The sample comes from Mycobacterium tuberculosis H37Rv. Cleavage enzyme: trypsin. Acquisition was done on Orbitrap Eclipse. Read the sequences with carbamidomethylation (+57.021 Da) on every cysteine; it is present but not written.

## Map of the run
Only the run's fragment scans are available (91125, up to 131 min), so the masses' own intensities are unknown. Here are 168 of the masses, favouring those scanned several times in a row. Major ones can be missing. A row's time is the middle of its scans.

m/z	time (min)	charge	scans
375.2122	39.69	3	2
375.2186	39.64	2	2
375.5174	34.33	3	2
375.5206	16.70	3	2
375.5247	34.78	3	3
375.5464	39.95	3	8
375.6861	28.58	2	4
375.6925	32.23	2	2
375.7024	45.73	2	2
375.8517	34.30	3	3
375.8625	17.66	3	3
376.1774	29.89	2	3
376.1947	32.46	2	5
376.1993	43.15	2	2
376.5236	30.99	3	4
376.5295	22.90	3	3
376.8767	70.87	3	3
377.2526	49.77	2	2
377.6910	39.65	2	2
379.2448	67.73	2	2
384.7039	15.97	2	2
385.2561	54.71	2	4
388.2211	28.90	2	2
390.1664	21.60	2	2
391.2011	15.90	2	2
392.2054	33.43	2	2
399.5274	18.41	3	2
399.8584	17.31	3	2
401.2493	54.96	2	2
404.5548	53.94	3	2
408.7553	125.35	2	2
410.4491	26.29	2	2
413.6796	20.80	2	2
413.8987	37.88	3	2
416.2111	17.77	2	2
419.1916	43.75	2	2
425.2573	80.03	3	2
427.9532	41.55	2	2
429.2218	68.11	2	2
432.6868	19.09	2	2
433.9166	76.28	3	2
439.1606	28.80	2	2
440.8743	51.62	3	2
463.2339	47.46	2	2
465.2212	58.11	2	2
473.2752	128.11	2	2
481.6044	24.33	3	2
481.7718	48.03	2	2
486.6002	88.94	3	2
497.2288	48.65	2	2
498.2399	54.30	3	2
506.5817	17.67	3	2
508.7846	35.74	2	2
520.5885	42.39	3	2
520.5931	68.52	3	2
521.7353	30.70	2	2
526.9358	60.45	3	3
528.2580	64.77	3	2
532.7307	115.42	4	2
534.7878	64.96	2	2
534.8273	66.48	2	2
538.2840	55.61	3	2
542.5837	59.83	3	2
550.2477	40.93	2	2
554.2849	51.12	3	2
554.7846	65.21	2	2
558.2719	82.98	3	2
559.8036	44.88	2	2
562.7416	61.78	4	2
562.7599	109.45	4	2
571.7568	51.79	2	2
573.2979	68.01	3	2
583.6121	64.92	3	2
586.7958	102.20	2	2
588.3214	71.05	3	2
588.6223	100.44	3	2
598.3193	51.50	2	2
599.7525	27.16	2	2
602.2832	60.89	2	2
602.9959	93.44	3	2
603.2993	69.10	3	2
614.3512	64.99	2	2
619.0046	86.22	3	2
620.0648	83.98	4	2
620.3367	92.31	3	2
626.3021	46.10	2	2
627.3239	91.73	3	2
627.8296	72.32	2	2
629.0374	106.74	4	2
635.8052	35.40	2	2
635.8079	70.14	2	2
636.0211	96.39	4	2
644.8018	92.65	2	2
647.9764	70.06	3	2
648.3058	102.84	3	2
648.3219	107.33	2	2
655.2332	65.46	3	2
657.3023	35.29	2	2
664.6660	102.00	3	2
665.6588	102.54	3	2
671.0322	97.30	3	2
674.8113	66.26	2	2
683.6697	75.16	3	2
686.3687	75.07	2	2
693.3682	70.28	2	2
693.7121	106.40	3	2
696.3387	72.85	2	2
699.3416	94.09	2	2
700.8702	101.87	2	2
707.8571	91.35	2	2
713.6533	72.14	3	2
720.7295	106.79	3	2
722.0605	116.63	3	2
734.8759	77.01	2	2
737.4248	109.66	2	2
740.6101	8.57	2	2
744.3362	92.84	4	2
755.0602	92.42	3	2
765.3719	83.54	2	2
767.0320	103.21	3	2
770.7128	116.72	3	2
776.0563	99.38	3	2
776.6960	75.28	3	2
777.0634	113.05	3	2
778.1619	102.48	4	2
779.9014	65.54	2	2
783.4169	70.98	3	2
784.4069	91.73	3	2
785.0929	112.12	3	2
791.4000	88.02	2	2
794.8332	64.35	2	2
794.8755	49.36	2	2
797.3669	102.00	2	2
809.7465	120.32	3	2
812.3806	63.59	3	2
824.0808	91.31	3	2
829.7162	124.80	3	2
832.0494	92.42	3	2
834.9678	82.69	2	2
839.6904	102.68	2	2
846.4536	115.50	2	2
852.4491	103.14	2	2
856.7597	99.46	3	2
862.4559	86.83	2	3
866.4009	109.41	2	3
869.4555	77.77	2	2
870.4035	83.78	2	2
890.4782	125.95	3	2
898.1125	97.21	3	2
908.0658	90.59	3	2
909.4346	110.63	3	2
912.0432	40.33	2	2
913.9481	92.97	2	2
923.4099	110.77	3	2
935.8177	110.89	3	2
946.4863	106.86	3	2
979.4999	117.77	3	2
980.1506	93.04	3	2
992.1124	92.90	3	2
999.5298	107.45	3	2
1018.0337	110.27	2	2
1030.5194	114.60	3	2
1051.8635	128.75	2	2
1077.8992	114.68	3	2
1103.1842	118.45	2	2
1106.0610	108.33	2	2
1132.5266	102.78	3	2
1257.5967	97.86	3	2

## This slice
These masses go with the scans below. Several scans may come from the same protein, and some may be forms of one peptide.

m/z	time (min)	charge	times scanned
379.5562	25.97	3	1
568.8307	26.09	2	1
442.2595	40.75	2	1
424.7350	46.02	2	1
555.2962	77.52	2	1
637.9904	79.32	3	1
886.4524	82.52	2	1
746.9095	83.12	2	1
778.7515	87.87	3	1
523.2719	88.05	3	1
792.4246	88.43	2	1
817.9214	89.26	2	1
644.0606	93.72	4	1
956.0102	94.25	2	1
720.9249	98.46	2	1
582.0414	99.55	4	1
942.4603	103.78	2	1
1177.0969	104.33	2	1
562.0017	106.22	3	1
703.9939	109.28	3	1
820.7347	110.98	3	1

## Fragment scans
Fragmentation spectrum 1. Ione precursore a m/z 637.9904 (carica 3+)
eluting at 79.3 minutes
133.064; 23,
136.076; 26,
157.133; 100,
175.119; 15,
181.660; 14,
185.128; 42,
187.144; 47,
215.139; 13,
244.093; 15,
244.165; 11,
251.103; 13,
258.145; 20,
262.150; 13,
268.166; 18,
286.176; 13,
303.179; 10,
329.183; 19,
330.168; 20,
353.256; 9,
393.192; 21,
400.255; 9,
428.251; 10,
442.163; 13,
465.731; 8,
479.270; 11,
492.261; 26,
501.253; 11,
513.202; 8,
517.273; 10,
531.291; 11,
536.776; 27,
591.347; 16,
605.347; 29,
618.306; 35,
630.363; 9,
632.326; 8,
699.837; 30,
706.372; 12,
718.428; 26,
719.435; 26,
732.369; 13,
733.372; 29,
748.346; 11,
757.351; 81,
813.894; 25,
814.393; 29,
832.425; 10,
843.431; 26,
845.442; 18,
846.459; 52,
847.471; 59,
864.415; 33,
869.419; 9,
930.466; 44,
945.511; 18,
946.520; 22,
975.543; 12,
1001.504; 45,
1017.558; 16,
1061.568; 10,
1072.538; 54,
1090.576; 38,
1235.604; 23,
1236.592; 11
Top hit: ALTIDYYAASHDTLTTR 90%
Source protein: Protein PafC (pafC, P9WIL9)
Identified fragments: 136.08 -> imm Y; 157.13 -> a2; 175.12 -> y1; 185.13 -> b2; 187.14 -> internal LT-CO; 215.14 -> internal LT; 268.17 -> b3-H2O; 286.18 -> b3; 330.17 -> internal TID; 442.16 -> internal DYY; 465.73 -> y8^2; 501.25 -> y9^2; 536.78 -> y10^2; 591.35 -> y5; 618.31 -> y11^2; 699.84 -> y12^2; 706.37 -> y6; 748.35 -> y13-H2O^2; 757.35 -> y13^2; 813.89 -> y14^2; 814.39 -> y14^2 M+1; 843.43 -> y7; 864.42 -> y15^2; 869.42 -> b16^2; 930.47 -> y8; 1001.50 -> y9; 1072.54 -> y10; 1235.60 -> y11
Probably mixed in: SGLAVLSQVDGAR, 2+, precursor 636.85. Ions: 258.15 -> b3; 303.18 -> y3; 329.18 -> b4; 428.25 -> b5; 517.27 -> y5; 845.44 -> y8

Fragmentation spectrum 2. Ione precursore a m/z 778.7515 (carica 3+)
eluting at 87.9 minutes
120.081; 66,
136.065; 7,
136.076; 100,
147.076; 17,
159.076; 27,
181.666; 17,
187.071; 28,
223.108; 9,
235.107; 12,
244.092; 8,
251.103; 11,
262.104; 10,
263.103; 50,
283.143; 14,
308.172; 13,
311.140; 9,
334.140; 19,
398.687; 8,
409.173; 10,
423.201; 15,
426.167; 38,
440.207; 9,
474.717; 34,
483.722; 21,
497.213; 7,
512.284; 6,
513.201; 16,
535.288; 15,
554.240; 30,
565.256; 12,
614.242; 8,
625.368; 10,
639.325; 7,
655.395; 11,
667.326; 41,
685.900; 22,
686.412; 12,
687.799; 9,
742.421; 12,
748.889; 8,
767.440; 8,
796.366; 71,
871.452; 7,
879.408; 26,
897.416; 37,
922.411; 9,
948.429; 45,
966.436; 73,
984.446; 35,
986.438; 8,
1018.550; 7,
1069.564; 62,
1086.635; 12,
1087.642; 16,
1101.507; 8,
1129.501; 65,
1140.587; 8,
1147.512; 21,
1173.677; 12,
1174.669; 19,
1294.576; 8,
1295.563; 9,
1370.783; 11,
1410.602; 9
Top hit: IAAAAGAVAAVAEQAPTESPAAAAVR 90%
Source protein: Protein PafC (pafC, P9WIL9)
Identified fragments: 535.29 -> y11^2; 625.37 -> b8; 655.40 -> y7; 742.42 -> y8; 767.44 -> b10; 871.45 -> y9; 1069.56 -> y11; 1140.59 -> y12
Probably mixed in: AVHDMLETSYFDAG, 2+, precursor 778.34. Ions: 147.08 -> y2; 262.10 -> y3; 308.17 -> b3; 409.17 -> y4; 423.20 -> b4; 554.24 -> b5; 667.33 -> b6; 796.37 -> b7; 897.42 -> b8; 984.45 -> b9; 1147.51 -> b10; 1294.58 -> b11

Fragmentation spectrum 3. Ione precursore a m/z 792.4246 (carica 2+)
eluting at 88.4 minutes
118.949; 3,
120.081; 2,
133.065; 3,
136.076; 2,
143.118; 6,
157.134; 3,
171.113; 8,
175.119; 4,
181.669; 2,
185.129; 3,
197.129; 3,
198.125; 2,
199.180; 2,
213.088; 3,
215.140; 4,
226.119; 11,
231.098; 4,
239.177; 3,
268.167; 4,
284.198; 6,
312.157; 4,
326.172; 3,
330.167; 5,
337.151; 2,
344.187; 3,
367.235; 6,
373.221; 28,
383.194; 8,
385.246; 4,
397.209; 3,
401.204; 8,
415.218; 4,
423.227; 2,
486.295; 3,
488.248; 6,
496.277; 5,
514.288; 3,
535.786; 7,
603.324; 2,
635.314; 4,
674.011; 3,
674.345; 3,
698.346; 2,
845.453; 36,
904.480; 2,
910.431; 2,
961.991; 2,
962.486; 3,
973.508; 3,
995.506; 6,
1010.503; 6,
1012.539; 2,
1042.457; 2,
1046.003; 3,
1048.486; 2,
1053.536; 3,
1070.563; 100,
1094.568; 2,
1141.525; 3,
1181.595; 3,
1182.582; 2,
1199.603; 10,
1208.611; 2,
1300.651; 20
Top hit: VAITEPQPLFDPTR 99%
Source protein: Probable acyl-CoA dehydrogenase FadE24 (fadE24, P95187)
Identified fragments: 120.08 -> imm F; 143.12 -> a2; 157.13 -> internal AI-CO; 171.11 -> b2; 175.12 -> y1; 185.13 -> internal AI; 197.13 -> internal IT-H2O; 198.13 -> internal PQ-CO; 213.09 -> internal DP; 215.14 -> internal IT; 226.12 -> internal PQ; 231.10 -> internal TE; 284.20 -> b3; 367.24 -> b4-H2O; 373.22 -> y3; 385.25 -> b4; 415.22 -> internal AITE; 423.23 -> y7^2; 486.30 -> a5; 488.25 -> y4; 496.28 -> b5-H2O; 514.29 -> b5; 535.79 -> y9^2; 635.31 -> y5; 845.45 -> y7; 973.51 -> y8; 1053.54 -> y9-NH3; 1070.56 -> y9; 1181.60 -> y10-H2O; 1182.58 -> y10-NH3; 1199.60 -> y10; 1300.65 -> y11

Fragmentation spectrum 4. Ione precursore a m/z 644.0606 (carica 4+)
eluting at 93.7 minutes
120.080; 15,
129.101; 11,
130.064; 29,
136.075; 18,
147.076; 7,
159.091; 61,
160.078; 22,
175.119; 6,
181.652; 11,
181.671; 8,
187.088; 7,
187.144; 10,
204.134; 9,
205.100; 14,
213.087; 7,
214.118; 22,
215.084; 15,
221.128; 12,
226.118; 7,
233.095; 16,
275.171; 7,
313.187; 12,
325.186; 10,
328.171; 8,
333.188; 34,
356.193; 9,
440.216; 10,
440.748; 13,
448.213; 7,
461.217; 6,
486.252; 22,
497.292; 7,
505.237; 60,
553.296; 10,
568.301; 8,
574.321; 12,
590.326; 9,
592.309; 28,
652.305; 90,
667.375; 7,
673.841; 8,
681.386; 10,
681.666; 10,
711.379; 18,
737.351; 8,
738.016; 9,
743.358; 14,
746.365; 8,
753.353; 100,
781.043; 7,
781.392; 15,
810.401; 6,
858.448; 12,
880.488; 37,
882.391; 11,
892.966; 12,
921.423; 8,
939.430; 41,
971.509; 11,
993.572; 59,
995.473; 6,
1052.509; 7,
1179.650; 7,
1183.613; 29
Top hit: MTIWGNHSATQYPDLFHAEVAGK 90%
Source protein: Malate dehydrogenase (mdh, P9WK13)
Identified fragments: 120.08 -> imm F; 129.10 -> y1-H2O; 136.08 -> imm Y; 159.09 -> imm W; 204.13 -> y2; 205.10 -> a2; 215.08 -> b2-H2O; 233.10 -> b2; 275.17 -> y3; 328.17 -> b3-H2O; 356.19 -> y7^2; 486.25 -> y5-NH3; 574.32 -> y6; 592.31 -> y11^2; 673.84 -> y12^2; 711.38 -> y7; 743.36 -> y20^3; 781.04 -> y21^3; 858.45 -> y8; 1183.61 -> y11
Probably mixed in: VNVKPQVDLWTFGDTGR, 3+, precursor 644.67. Ions: 175.12 -> y1; 214.12 -> b2; 313.19 -> b3; 333.19 -> y3; 448.21 -> y4; 505.24 -> y5; 652.31 -> y6; 753.35 -> y7; 880.49 -> b8; 939.43 -> y8; 993.57 -> b9; 1052.51 -> y9; 1179.65 -> b10

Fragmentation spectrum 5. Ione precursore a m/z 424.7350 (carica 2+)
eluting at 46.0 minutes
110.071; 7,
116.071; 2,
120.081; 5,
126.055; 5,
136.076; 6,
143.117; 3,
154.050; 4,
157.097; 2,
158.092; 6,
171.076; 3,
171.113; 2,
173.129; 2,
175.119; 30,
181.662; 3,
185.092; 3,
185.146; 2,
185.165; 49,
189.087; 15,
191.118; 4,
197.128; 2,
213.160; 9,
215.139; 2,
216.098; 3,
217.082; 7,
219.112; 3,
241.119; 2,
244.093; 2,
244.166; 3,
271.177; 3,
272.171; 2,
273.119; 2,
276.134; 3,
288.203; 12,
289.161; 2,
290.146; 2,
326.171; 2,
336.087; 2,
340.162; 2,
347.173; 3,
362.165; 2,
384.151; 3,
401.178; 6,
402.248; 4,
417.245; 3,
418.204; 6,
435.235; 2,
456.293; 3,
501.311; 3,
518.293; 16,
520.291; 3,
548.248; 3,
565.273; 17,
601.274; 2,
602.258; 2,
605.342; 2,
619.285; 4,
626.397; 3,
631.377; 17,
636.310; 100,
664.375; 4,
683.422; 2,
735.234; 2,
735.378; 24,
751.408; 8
Top hit: IVAFQDR 99%
Source protein: N5-carboxyaminoimidazole ribonucleotide mutase (purE, P9WHM1)
Identified fragments: 120.08 -> imm F; 143.12 -> internal VA-CO; 158.09 -> y1-NH3; 171.11 -> internal VA; 175.12 -> y1; 185.17 -> a2; 191.12 -> internal AF-CO; 213.16 -> b2; 216.10 -> internal QD-CO; 219.11 -> internal AF; 244.09 -> internal QD; 273.12 -> y2-NH3; 276.13 -> internal FQ; 290.15 -> y2; 347.17 -> internal AFQ; 401.18 -> y3-NH3; 418.20 -> y3; 548.25 -> y4-NH3; 565.27 -> y4; 619.29 -> y5-NH3; 636.31 -> y5; 735.38 -> y6

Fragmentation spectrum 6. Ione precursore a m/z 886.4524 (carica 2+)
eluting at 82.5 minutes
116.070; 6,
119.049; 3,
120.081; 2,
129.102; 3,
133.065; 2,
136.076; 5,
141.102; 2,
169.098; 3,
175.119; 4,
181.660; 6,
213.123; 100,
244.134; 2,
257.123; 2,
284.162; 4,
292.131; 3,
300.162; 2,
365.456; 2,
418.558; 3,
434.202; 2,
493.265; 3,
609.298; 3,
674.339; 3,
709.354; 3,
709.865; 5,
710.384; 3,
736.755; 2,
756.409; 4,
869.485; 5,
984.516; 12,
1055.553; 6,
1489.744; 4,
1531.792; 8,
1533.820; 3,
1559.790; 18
Top hit: VRDAATAALDAYQAAAPP 90%
Source protein: Protein PafC (pafC, P9WIL9)
Identified fragments: 116.07 -> y1; 136.08 -> imm Y; 141.10 -> internal AP-CO; 169.10 -> internal AP; 213.12 -> y2; 284.16 -> y3; 292.13 -> internal YQ; 434.20 -> internal AYQA; 709.35 -> b14^2; 756.41 -> b8; 869.49 -> b9; 984.52 -> b10; 1055.55 -> b11; 1531.79 -> a16; 1559.79 -> b16

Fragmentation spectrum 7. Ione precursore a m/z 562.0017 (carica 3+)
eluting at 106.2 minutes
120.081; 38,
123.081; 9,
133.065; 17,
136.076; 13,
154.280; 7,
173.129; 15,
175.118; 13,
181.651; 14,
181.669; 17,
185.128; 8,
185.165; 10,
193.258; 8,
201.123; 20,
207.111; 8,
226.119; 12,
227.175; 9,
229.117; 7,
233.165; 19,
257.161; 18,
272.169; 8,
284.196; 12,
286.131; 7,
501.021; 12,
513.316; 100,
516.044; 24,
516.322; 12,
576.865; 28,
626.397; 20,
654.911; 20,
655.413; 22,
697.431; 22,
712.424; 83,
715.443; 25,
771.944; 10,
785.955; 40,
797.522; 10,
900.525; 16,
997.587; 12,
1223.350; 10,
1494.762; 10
Top hit: IFDGVSLALLVGARPR 90%
Source protein: Malate dehydrogenase (mdh, P9WK13)
Identified fragments: 120.08 -> imm F; 175.12 -> y1; 233.17 -> a2; 272.17 -> y2; 576.87 -> y11^2; 626.40 -> y12^2; 654.91 -> y13^2; 655.41 -> y13^2 M+1; 712.42 -> y14^2; 785.96 -> y15^2

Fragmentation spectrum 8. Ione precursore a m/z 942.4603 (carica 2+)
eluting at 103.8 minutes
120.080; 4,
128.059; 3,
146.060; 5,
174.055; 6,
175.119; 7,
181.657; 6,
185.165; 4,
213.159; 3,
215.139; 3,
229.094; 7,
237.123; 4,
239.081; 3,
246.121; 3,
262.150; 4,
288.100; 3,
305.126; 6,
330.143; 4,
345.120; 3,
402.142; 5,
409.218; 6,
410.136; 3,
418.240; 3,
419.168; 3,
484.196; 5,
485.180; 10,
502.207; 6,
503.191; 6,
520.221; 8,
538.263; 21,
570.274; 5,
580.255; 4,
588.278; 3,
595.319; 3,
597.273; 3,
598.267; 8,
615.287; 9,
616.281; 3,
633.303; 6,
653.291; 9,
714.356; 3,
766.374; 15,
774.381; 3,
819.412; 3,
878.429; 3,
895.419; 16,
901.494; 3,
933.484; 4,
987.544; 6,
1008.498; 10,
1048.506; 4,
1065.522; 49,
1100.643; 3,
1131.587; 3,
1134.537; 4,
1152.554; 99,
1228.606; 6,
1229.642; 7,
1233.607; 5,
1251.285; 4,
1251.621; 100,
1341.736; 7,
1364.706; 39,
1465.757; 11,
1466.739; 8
Top hit: GGNW[+3.9949]TIVSGLEIDEFSR 90%
Source protein: Malate dehydrogenase (mdh, P9WK13)
Identified fragments: 120.08 -> imm F; 175.12 -> y1; 185.17 -> internal IV-CO; 213.16 -> internal IV; 215.14 -> internal TI; 229.09 -> b3; 262.15 -> y2; 305.13 -> internal NW[+3.9949]; 402.14 -> b4-NH3; 409.22 -> y3; 419.17 -> b4; 502.21 -> b5-H2O; 503.19 -> b5-NH3; 520.22 -> b5; 538.26 -> y4; 615.29 -> b6-H2O; 633.30 -> b6; 653.29 -> y5; 714.36 -> b7-H2O; 766.37 -> y6; 895.42 -> y7; 1008.50 -> y8; 1048.51 -> y9-NH3; 1065.52 -> y9; 1134.54 -> y10-H2O; 1152.55 -> y10; 1233.61 -> y11-H2O; 1251.62 -> y11; 1364.71 -> y12; 1465.76 -> y13

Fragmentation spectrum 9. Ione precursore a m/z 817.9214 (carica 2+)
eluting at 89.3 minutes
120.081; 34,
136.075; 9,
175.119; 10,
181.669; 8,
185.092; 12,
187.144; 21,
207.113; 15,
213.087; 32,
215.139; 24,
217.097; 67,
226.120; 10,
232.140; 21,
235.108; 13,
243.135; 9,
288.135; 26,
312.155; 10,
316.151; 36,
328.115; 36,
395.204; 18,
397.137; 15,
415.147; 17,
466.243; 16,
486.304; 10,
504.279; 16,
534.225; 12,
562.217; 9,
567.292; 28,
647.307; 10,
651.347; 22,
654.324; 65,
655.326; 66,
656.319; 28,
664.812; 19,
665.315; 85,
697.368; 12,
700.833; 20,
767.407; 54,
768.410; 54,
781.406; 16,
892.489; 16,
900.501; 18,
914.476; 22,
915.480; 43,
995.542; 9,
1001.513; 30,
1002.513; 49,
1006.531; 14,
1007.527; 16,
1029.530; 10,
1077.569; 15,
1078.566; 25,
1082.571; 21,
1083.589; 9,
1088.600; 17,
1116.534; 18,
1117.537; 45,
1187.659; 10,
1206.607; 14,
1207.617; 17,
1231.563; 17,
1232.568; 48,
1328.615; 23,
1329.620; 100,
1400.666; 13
Top hit: SDLLEANGAIFTAQGK 90%
Source protein: Malate dehydrogenase (mdh, P9WK13)
Identified fragments: 120.08 -> imm F; 316.15 -> b3; 504.28 -> y5; 651.35 -> y6; 892.49 -> y9; 1006.53 -> y10; 1007.53 -> y10 M+1; 1077.57 -> y11; 1206.61 -> y12; 1207.62 -> y12 M+1
Probably mixed in: FSAPDDSFLSTAYGR, 2+, precursor 817.38. Ions: 175.12 -> y1; 232.14 -> y2; 235.11 -> b2; 395.20 -> y3; 466.24 -> y4; 567.29 -> y5; 654.32 -> y6; 767.41 -> y7; 914.48 -> y8; 1116.53 -> y10; 1231.56 -> y11; 1328.62 -> y12

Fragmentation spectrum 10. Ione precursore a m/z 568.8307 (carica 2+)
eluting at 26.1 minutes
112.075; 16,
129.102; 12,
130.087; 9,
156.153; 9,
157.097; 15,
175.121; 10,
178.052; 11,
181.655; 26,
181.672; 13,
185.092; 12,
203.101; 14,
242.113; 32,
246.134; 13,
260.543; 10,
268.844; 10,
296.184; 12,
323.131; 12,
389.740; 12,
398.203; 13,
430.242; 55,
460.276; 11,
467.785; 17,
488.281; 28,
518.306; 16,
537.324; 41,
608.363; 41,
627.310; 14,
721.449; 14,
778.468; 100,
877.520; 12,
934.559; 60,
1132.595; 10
Top hit: TTGVGLAPHKR 99%
Source protein: Probable acyl-CoA dehydrogenase FadE24 (fadE24, P95187)
Identified fragments: 129.10 -> internal GV-CO; 157.10 -> internal GV; 175.12 -> y1; 185.09 -> b2-H2O; 203.10 -> b2; 242.11 -> b3-H2O; 389.74 -> y7^2; 398.20 -> b5-H2O; 467.79 -> y9^2; 518.31 -> y10^2; 537.32 -> y4; 608.36 -> y5; 721.45 -> y6; 778.47 -> y7; 877.52 -> y8; 934.56 -> y9

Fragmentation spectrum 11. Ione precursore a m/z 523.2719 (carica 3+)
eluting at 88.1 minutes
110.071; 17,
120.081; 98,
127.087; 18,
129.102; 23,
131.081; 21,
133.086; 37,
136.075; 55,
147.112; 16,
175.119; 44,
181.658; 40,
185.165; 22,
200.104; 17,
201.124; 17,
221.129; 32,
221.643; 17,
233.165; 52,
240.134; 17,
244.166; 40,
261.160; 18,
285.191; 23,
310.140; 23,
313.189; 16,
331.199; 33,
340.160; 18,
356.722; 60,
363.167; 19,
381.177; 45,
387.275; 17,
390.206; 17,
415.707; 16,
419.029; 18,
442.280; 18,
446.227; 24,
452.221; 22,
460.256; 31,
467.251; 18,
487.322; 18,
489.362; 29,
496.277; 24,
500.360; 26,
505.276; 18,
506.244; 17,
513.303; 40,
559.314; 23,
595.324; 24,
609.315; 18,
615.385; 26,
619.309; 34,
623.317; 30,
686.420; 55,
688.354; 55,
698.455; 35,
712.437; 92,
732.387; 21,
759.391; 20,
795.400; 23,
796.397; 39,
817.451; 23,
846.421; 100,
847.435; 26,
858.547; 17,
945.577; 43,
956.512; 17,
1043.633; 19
Top hit: FIAQYVSAEIDSPK 99%
Source protein: Conserved protein (Rv1780, O53931)
Identified fragments: 120.08 -> imm F; 129.10 -> y1-H2O; 136.08 -> imm Y; 147.11 -> y1; 233.17 -> a2; 244.17 -> y2; 261.16 -> b2; 313.19 -> y3-H2O; 331.20 -> y3; 363.17 -> internal AQY; 446.23 -> y4; 460.26 -> b4; 559.31 -> y5; 595.32 -> a5; 623.32 -> b5; 688.35 -> y6; 759.39 -> y7; 846.42 -> y8

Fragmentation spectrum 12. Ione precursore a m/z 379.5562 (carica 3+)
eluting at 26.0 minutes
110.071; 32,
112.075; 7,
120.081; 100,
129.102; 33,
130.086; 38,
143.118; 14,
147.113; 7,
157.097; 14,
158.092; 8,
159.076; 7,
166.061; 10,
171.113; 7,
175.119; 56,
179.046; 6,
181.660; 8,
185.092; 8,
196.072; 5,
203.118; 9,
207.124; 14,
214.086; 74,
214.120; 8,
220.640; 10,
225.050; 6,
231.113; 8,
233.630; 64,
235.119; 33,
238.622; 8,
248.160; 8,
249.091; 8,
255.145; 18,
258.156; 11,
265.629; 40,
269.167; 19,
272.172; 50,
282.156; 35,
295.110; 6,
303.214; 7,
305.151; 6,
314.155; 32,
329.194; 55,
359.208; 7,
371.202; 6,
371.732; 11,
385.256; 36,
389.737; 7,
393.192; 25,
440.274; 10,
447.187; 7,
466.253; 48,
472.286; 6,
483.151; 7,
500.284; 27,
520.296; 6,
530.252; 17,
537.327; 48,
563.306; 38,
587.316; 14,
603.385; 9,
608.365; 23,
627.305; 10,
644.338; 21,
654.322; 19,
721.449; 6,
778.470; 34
Same neutral mass as scan 10, in a different charge state and at about the same time. Recurring here: that scan's y1, y4, y5, y6, y7 and y7^2.
Top hit: TTGVGLAPHKR 99%
Source protein: Probable acyl-CoA dehydrogenase FadE24 (fadE24, P95187)
Identified fragments: 110.07 -> imm H; 158.09 -> y1-NH3; 175.12 -> y1; 185.09 -> b2-H2O; 214.12 -> internal GVG; 220.64 -> y3^2; 269.17 -> y4^2; 303.21 -> y2; 389.74 -> y7^2; 440.27 -> y3; 520.30 -> y4-NH3; 537.33 -> y4; 608.37 -> y5; 721.45 -> y6; 778.47 -> y7
Probably mixed in: NGSDLPR, 2+, precursor 379.69. Ions: 272.17 -> y2; 385.26 -> y3; 500.28 -> y4; 587.32 -> y5; 644.34 -> y6

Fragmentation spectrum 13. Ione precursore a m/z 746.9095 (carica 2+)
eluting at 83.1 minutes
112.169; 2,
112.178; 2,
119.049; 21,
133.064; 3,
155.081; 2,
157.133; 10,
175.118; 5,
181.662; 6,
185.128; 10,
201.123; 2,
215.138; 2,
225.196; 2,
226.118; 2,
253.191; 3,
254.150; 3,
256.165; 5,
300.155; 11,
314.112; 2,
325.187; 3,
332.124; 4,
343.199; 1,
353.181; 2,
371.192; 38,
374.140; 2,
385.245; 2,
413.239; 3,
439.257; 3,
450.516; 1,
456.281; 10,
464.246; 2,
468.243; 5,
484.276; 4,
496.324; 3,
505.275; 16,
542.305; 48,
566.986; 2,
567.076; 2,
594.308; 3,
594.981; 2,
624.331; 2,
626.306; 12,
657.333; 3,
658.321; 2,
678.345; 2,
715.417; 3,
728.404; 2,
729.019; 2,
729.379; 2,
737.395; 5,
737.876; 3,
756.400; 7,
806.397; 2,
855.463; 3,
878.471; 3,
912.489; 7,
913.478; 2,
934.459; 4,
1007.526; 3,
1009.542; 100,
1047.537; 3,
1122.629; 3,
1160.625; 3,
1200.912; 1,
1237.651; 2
Top hit: ALADIPGVVDPQAAR 99%
Source protein: Protein PafC (pafC, P9WIL9)
Identified fragments: 155.08 -> internal PG; 157.13 -> a2; 175.12 -> y1; 185.13 -> b2; 226.12 -> internal PQ; 254.15 -> internal PGV; 256.17 -> b3; 300.16 -> internal LAD; 343.20 -> a4; 353.18 -> b4-H2O; 371.19 -> b4; 413.24 -> internal LADI; 456.28 -> a5; 468.24 -> internal PGVVD; 484.28 -> b5; 505.28 -> y10^2; 542.31 -> y5; 657.33 -> y6; 756.40 -> y7; 855.46 -> y8; 912.49 -> y9; 1009.54 -> y10; 1122.63 -> y11; 1237.65 -> y12

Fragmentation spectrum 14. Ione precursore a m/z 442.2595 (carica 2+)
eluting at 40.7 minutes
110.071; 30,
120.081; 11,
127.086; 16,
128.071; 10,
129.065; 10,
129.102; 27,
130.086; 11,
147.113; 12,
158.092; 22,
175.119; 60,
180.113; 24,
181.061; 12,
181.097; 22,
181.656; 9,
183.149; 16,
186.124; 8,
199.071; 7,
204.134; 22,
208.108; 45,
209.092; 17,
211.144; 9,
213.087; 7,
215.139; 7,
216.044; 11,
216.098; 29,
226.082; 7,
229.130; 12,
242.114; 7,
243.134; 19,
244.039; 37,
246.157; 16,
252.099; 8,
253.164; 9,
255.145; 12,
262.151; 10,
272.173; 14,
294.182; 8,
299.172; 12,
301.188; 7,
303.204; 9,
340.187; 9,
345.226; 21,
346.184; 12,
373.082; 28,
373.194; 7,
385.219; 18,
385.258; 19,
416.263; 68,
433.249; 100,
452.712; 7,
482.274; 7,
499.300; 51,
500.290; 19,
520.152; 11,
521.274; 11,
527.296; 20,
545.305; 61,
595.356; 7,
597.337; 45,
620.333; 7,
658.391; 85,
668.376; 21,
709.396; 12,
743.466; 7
Top hit: LRDPLNR 95%
Source protein: Probable acyl-CoA dehydrogenase FadE24 (fadE24, P95187)
Identified fragments: 158.09 -> y1-NH3; 175.12 -> y1; 253.16 -> b2-NH3; 385.22 -> b3; 433.25 -> parent-H2O^2; 482.27 -> b4; 499.30 -> y4; 595.36 -> b5; 709.40 -> b6

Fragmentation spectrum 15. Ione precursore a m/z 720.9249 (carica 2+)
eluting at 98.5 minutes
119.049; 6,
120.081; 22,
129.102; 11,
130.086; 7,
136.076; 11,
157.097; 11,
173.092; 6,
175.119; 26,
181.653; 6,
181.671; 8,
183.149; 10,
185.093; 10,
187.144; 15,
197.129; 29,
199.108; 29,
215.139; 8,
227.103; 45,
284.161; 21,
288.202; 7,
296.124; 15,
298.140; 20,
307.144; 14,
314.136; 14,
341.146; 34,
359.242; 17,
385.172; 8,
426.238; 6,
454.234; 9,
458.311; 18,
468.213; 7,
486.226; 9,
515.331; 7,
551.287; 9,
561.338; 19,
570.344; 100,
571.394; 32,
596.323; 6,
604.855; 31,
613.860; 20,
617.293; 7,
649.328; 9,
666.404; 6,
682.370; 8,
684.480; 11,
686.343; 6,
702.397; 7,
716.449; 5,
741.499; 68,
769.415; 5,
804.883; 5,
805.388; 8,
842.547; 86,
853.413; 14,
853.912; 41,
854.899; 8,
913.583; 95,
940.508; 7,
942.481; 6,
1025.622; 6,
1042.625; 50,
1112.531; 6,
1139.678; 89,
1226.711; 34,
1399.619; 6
Top hit: LTSPEATGLLVALR 99%
Source protein: Protein PafC (pafC, P9WIL9)
Identified fragments: 157.10 -> internal SP-CO; 173.09 -> internal AT; 175.12 -> y1; 185.09 -> internal SP; 187.14 -> a2; 197.13 -> b2-H2O; 199.11 -> internal PE-CO; 215.14 -> b2; 227.10 -> internal PE; 284.16 -> b3-H2O; 288.20 -> y2; 296.12 -> internal SPE-H2O; 298.14 -> internal PEA; 314.14 -> internal SPE; 359.24 -> y3; 385.17 -> internal SPEA; 458.31 -> y4; 561.34 -> y11-H2O^2; 570.34 -> y11^2; 571.39 -> y5; 604.86 -> y12-H2O^2; 613.86 -> y12^2; 684.48 -> y6; 741.50 -> y7; 842.55 -> y8; 913.58 -> y9; 1042.63 -> y10; 1139.68 -> y11; 1226.71 -> y12

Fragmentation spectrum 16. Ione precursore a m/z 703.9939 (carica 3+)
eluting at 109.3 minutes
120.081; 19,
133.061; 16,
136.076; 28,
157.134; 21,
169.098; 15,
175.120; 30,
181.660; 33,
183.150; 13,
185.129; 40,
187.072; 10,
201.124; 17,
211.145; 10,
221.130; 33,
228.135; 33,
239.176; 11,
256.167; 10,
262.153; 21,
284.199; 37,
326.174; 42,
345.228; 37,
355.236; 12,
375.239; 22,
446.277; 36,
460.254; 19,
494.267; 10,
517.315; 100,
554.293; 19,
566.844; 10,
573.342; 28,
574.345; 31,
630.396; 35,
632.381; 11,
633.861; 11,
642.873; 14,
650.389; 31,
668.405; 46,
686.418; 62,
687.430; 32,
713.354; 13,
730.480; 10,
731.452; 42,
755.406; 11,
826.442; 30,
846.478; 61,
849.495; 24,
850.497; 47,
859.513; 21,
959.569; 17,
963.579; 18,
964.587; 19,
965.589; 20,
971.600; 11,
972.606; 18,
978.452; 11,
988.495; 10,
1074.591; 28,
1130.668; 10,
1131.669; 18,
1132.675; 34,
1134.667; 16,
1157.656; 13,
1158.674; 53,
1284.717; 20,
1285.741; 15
Top hit: unknown

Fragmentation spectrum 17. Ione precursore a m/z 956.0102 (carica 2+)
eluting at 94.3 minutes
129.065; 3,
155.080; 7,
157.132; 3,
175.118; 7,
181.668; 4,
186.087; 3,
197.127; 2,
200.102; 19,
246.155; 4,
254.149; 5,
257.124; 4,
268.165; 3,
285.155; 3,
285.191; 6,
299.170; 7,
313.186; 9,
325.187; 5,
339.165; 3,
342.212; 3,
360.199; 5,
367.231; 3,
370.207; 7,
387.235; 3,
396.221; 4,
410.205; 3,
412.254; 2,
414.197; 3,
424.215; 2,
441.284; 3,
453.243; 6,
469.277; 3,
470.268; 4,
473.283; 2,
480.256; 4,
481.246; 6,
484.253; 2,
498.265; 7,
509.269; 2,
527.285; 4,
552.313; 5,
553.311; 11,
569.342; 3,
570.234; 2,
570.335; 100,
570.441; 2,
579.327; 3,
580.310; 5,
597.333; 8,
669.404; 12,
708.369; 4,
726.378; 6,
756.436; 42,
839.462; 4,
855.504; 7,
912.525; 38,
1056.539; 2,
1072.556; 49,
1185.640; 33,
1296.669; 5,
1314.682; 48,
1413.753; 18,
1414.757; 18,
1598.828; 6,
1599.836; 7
Top hit: GAALGQVELCGVSVPLNAR 99%
Source protein: Probable acyl-CoA dehydrogenase FadE24 (fadE24, P95187)
Identified fragments: 129.07 -> b2; 175.12 -> y1; 186.09 -> internal GQ; 197.13 -> internal VP; 200.10 -> b3; 246.16 -> y2; 285.16 -> internal GQV; 285.19 -> a4; 299.17 -> internal LGQ; 313.19 -> b4; 325.19 -> internal PLN; 342.21 -> a5; 360.20 -> y3; 370.21 -> b5; 396.22 -> internal PLNA; 414.20 -> internal GQVE; 470.27 -> a6; 473.28 -> y4; 480.26 -> b6-H2O; 498.27 -> b6; 553.31 -> y5-NH3; 569.34 -> a7; 570.34 -> y5; 579.33 -> b7-H2O; 580.31 -> b7-NH3; 597.33 -> b7; 669.40 -> y6; 708.37 -> b8-H2O; 726.38 -> b8; 756.44 -> y7; 839.46 -> b9; 855.50 -> y8; 912.53 -> y9; 1072.56 -> y10; 1185.64 -> y11; 1296.67 -> y12-H2O; 1314.68 -> y12; 1413.75 -> y13; 1414.76 -> y13 M+1; 1598.83 -> y15; 1599.84 -> y15 M+1

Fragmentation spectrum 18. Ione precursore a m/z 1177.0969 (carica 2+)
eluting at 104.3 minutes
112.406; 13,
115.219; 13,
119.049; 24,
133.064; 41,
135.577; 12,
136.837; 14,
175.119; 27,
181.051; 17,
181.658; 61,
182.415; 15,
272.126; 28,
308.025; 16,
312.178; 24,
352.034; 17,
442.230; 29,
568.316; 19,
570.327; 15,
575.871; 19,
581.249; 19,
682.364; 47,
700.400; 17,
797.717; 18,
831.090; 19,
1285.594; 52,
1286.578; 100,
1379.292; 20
Top hit: AAELGITAINIPEDFDGIAEHR selected as M+1 90%
Source protein: Probable acyl-CoA dehydrogenase FadE24 (fadE24, P95187)
Identified fragments: 175.12 -> y1; 272.13 -> b3; 312.18 -> y2; 442.23 -> b5; 682.36 -> y6; 1285.59 -> y11

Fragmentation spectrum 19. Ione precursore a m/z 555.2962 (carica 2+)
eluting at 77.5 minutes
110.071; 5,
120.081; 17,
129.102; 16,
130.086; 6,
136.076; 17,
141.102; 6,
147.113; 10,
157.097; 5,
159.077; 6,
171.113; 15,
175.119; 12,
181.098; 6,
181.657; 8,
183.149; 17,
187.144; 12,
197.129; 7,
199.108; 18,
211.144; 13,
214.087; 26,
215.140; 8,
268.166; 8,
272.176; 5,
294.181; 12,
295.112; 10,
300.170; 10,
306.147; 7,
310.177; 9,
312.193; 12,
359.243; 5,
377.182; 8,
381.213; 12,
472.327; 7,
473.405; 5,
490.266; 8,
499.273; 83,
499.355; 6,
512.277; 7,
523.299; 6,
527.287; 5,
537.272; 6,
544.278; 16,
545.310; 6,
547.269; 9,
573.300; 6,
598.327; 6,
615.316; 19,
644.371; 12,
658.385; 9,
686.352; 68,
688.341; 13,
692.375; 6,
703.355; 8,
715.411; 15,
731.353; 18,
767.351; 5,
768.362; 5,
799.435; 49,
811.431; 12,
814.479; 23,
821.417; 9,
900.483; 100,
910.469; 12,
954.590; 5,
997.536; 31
Top hit: FM[+15.9949]VAGDIALR selected as M+1 90%
Source protein: Conserved protein (Rv1780, O53931)
Identified fragments: 120.08 -> imm F; 175.12 -> y1; 294.18 -> y5^2; 295.11 -> b2; 359.24 -> y3; 472.33 -> y4; 644.37 -> y6; 686.35 -> b7-CH4SO; 715.41 -> y7; 814.48 -> y8

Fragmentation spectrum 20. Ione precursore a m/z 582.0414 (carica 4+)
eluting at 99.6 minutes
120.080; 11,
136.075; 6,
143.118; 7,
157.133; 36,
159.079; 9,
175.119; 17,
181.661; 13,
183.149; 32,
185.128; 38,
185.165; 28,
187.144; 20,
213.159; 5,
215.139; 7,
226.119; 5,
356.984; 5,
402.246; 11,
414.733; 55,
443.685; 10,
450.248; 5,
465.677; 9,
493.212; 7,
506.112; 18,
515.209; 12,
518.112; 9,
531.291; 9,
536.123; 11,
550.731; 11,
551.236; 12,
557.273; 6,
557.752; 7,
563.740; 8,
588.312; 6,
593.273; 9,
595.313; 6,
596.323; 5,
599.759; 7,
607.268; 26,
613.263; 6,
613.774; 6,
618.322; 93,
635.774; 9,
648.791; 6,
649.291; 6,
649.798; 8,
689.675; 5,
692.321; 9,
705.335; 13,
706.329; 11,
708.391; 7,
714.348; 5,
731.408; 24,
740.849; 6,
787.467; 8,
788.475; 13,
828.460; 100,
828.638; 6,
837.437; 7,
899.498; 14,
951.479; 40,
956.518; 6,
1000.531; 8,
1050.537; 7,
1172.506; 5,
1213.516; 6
Top hit: not identified

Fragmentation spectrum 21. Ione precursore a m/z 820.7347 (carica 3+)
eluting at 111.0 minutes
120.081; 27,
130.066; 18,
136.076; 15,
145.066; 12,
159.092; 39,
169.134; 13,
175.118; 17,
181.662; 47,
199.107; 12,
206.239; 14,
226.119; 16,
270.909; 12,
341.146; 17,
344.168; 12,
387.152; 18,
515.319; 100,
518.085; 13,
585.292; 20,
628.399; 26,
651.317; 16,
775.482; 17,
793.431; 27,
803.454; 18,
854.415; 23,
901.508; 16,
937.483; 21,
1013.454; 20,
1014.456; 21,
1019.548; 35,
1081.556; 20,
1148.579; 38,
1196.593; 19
Top hit: N[+0.9840]AAEVVNDQAWIEDEFIPTVAK 85%
Source protein: Malate dehydrogenase (mdh, P9WK13)
Identified fragments: 120.08 -> imm F; 159.09 -> imm W; 199.11 -> internal PT; 387.15 -> b4; 515.32 -> y5; 585.29 -> b6; 628.40 -> y6; 775.48 -> y7; 1013.45 -> b10; 1014.46 -> b10 M+1; 1019.55 -> y9; 1148.58 -> y10

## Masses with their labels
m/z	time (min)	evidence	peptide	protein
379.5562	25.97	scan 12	TTGVGLAPHKR	fadE24
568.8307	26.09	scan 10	TTGVGLAPHKR	fadE24
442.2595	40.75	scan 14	LRDPLNR	fadE24
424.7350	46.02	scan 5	IVAFQDR	purE
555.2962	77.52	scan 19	FM[+15.9949]VAGDIALR selected as M+1	Conserved protein (O53931)
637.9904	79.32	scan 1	ALTIDYYAASHDTLTTR	pafC
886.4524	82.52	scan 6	VRDAATAALDAYQAAAPP	pafC
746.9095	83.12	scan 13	ALADIPGVVDPQAAR	pafC
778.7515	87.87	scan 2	IAAAAGAVAAVAEQAPTESPAAAAVR	pafC
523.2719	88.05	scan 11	FIAQYVSAEIDSPK	Conserved protein (O53931)
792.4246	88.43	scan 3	VAITEPQPLFDPTR	fadE24
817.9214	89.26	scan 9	SDLLEANGAIFTAQGK	mdh
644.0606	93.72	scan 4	MTIWGNHSATQYPDLFHAEVAGK	mdh
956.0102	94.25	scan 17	GAALGQVELCGVSVPLNAR	fadE24
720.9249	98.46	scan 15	LTSPEATGLLVALR	pafC
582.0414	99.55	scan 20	no label	-
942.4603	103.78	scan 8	GGNW[+3.9949]TIVSGLEIDEFSR	mdh
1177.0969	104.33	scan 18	AAELGITAINIPEDFDGIAEHR selected as M+1	fadE24
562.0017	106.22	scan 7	IFDGVSLALLVGARPR	mdh
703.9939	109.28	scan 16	no label	-
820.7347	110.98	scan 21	N[+0.9840]AAEVVNDQAWIEDEFIPTVAK	mdh

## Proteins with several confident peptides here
- Scans 1, 2, 6, 13 and 15: 5 peptides of Protein PafC (pafC, P9WIL9). These scans cover residues 84-112, 118-143, 151-167 and 299-316 of its 316 residues.
- Scans 3, 10, 12, 14, 17 and 18: 5 peptides of Probable acyl-CoA dehydrogenase FadE24 (fadE24, P95187). These scans cover residues 24-34, 58-64, 149-170, 229-242 and 306-324 of its 468 residues.
- Scans 4, 7, 8, 9 and 21: 5 peptides of Malate dehydrogenase (mdh, P9WK13). These scans cover residues 78-93, 100-115, 182-226 and 290-306 of its 329 residues.
- Scans 11 and 19: 2 peptides of Conserved protein (Rv1780, O53931). These scans cover residues 95-104 and 154-167 of its 187 residues.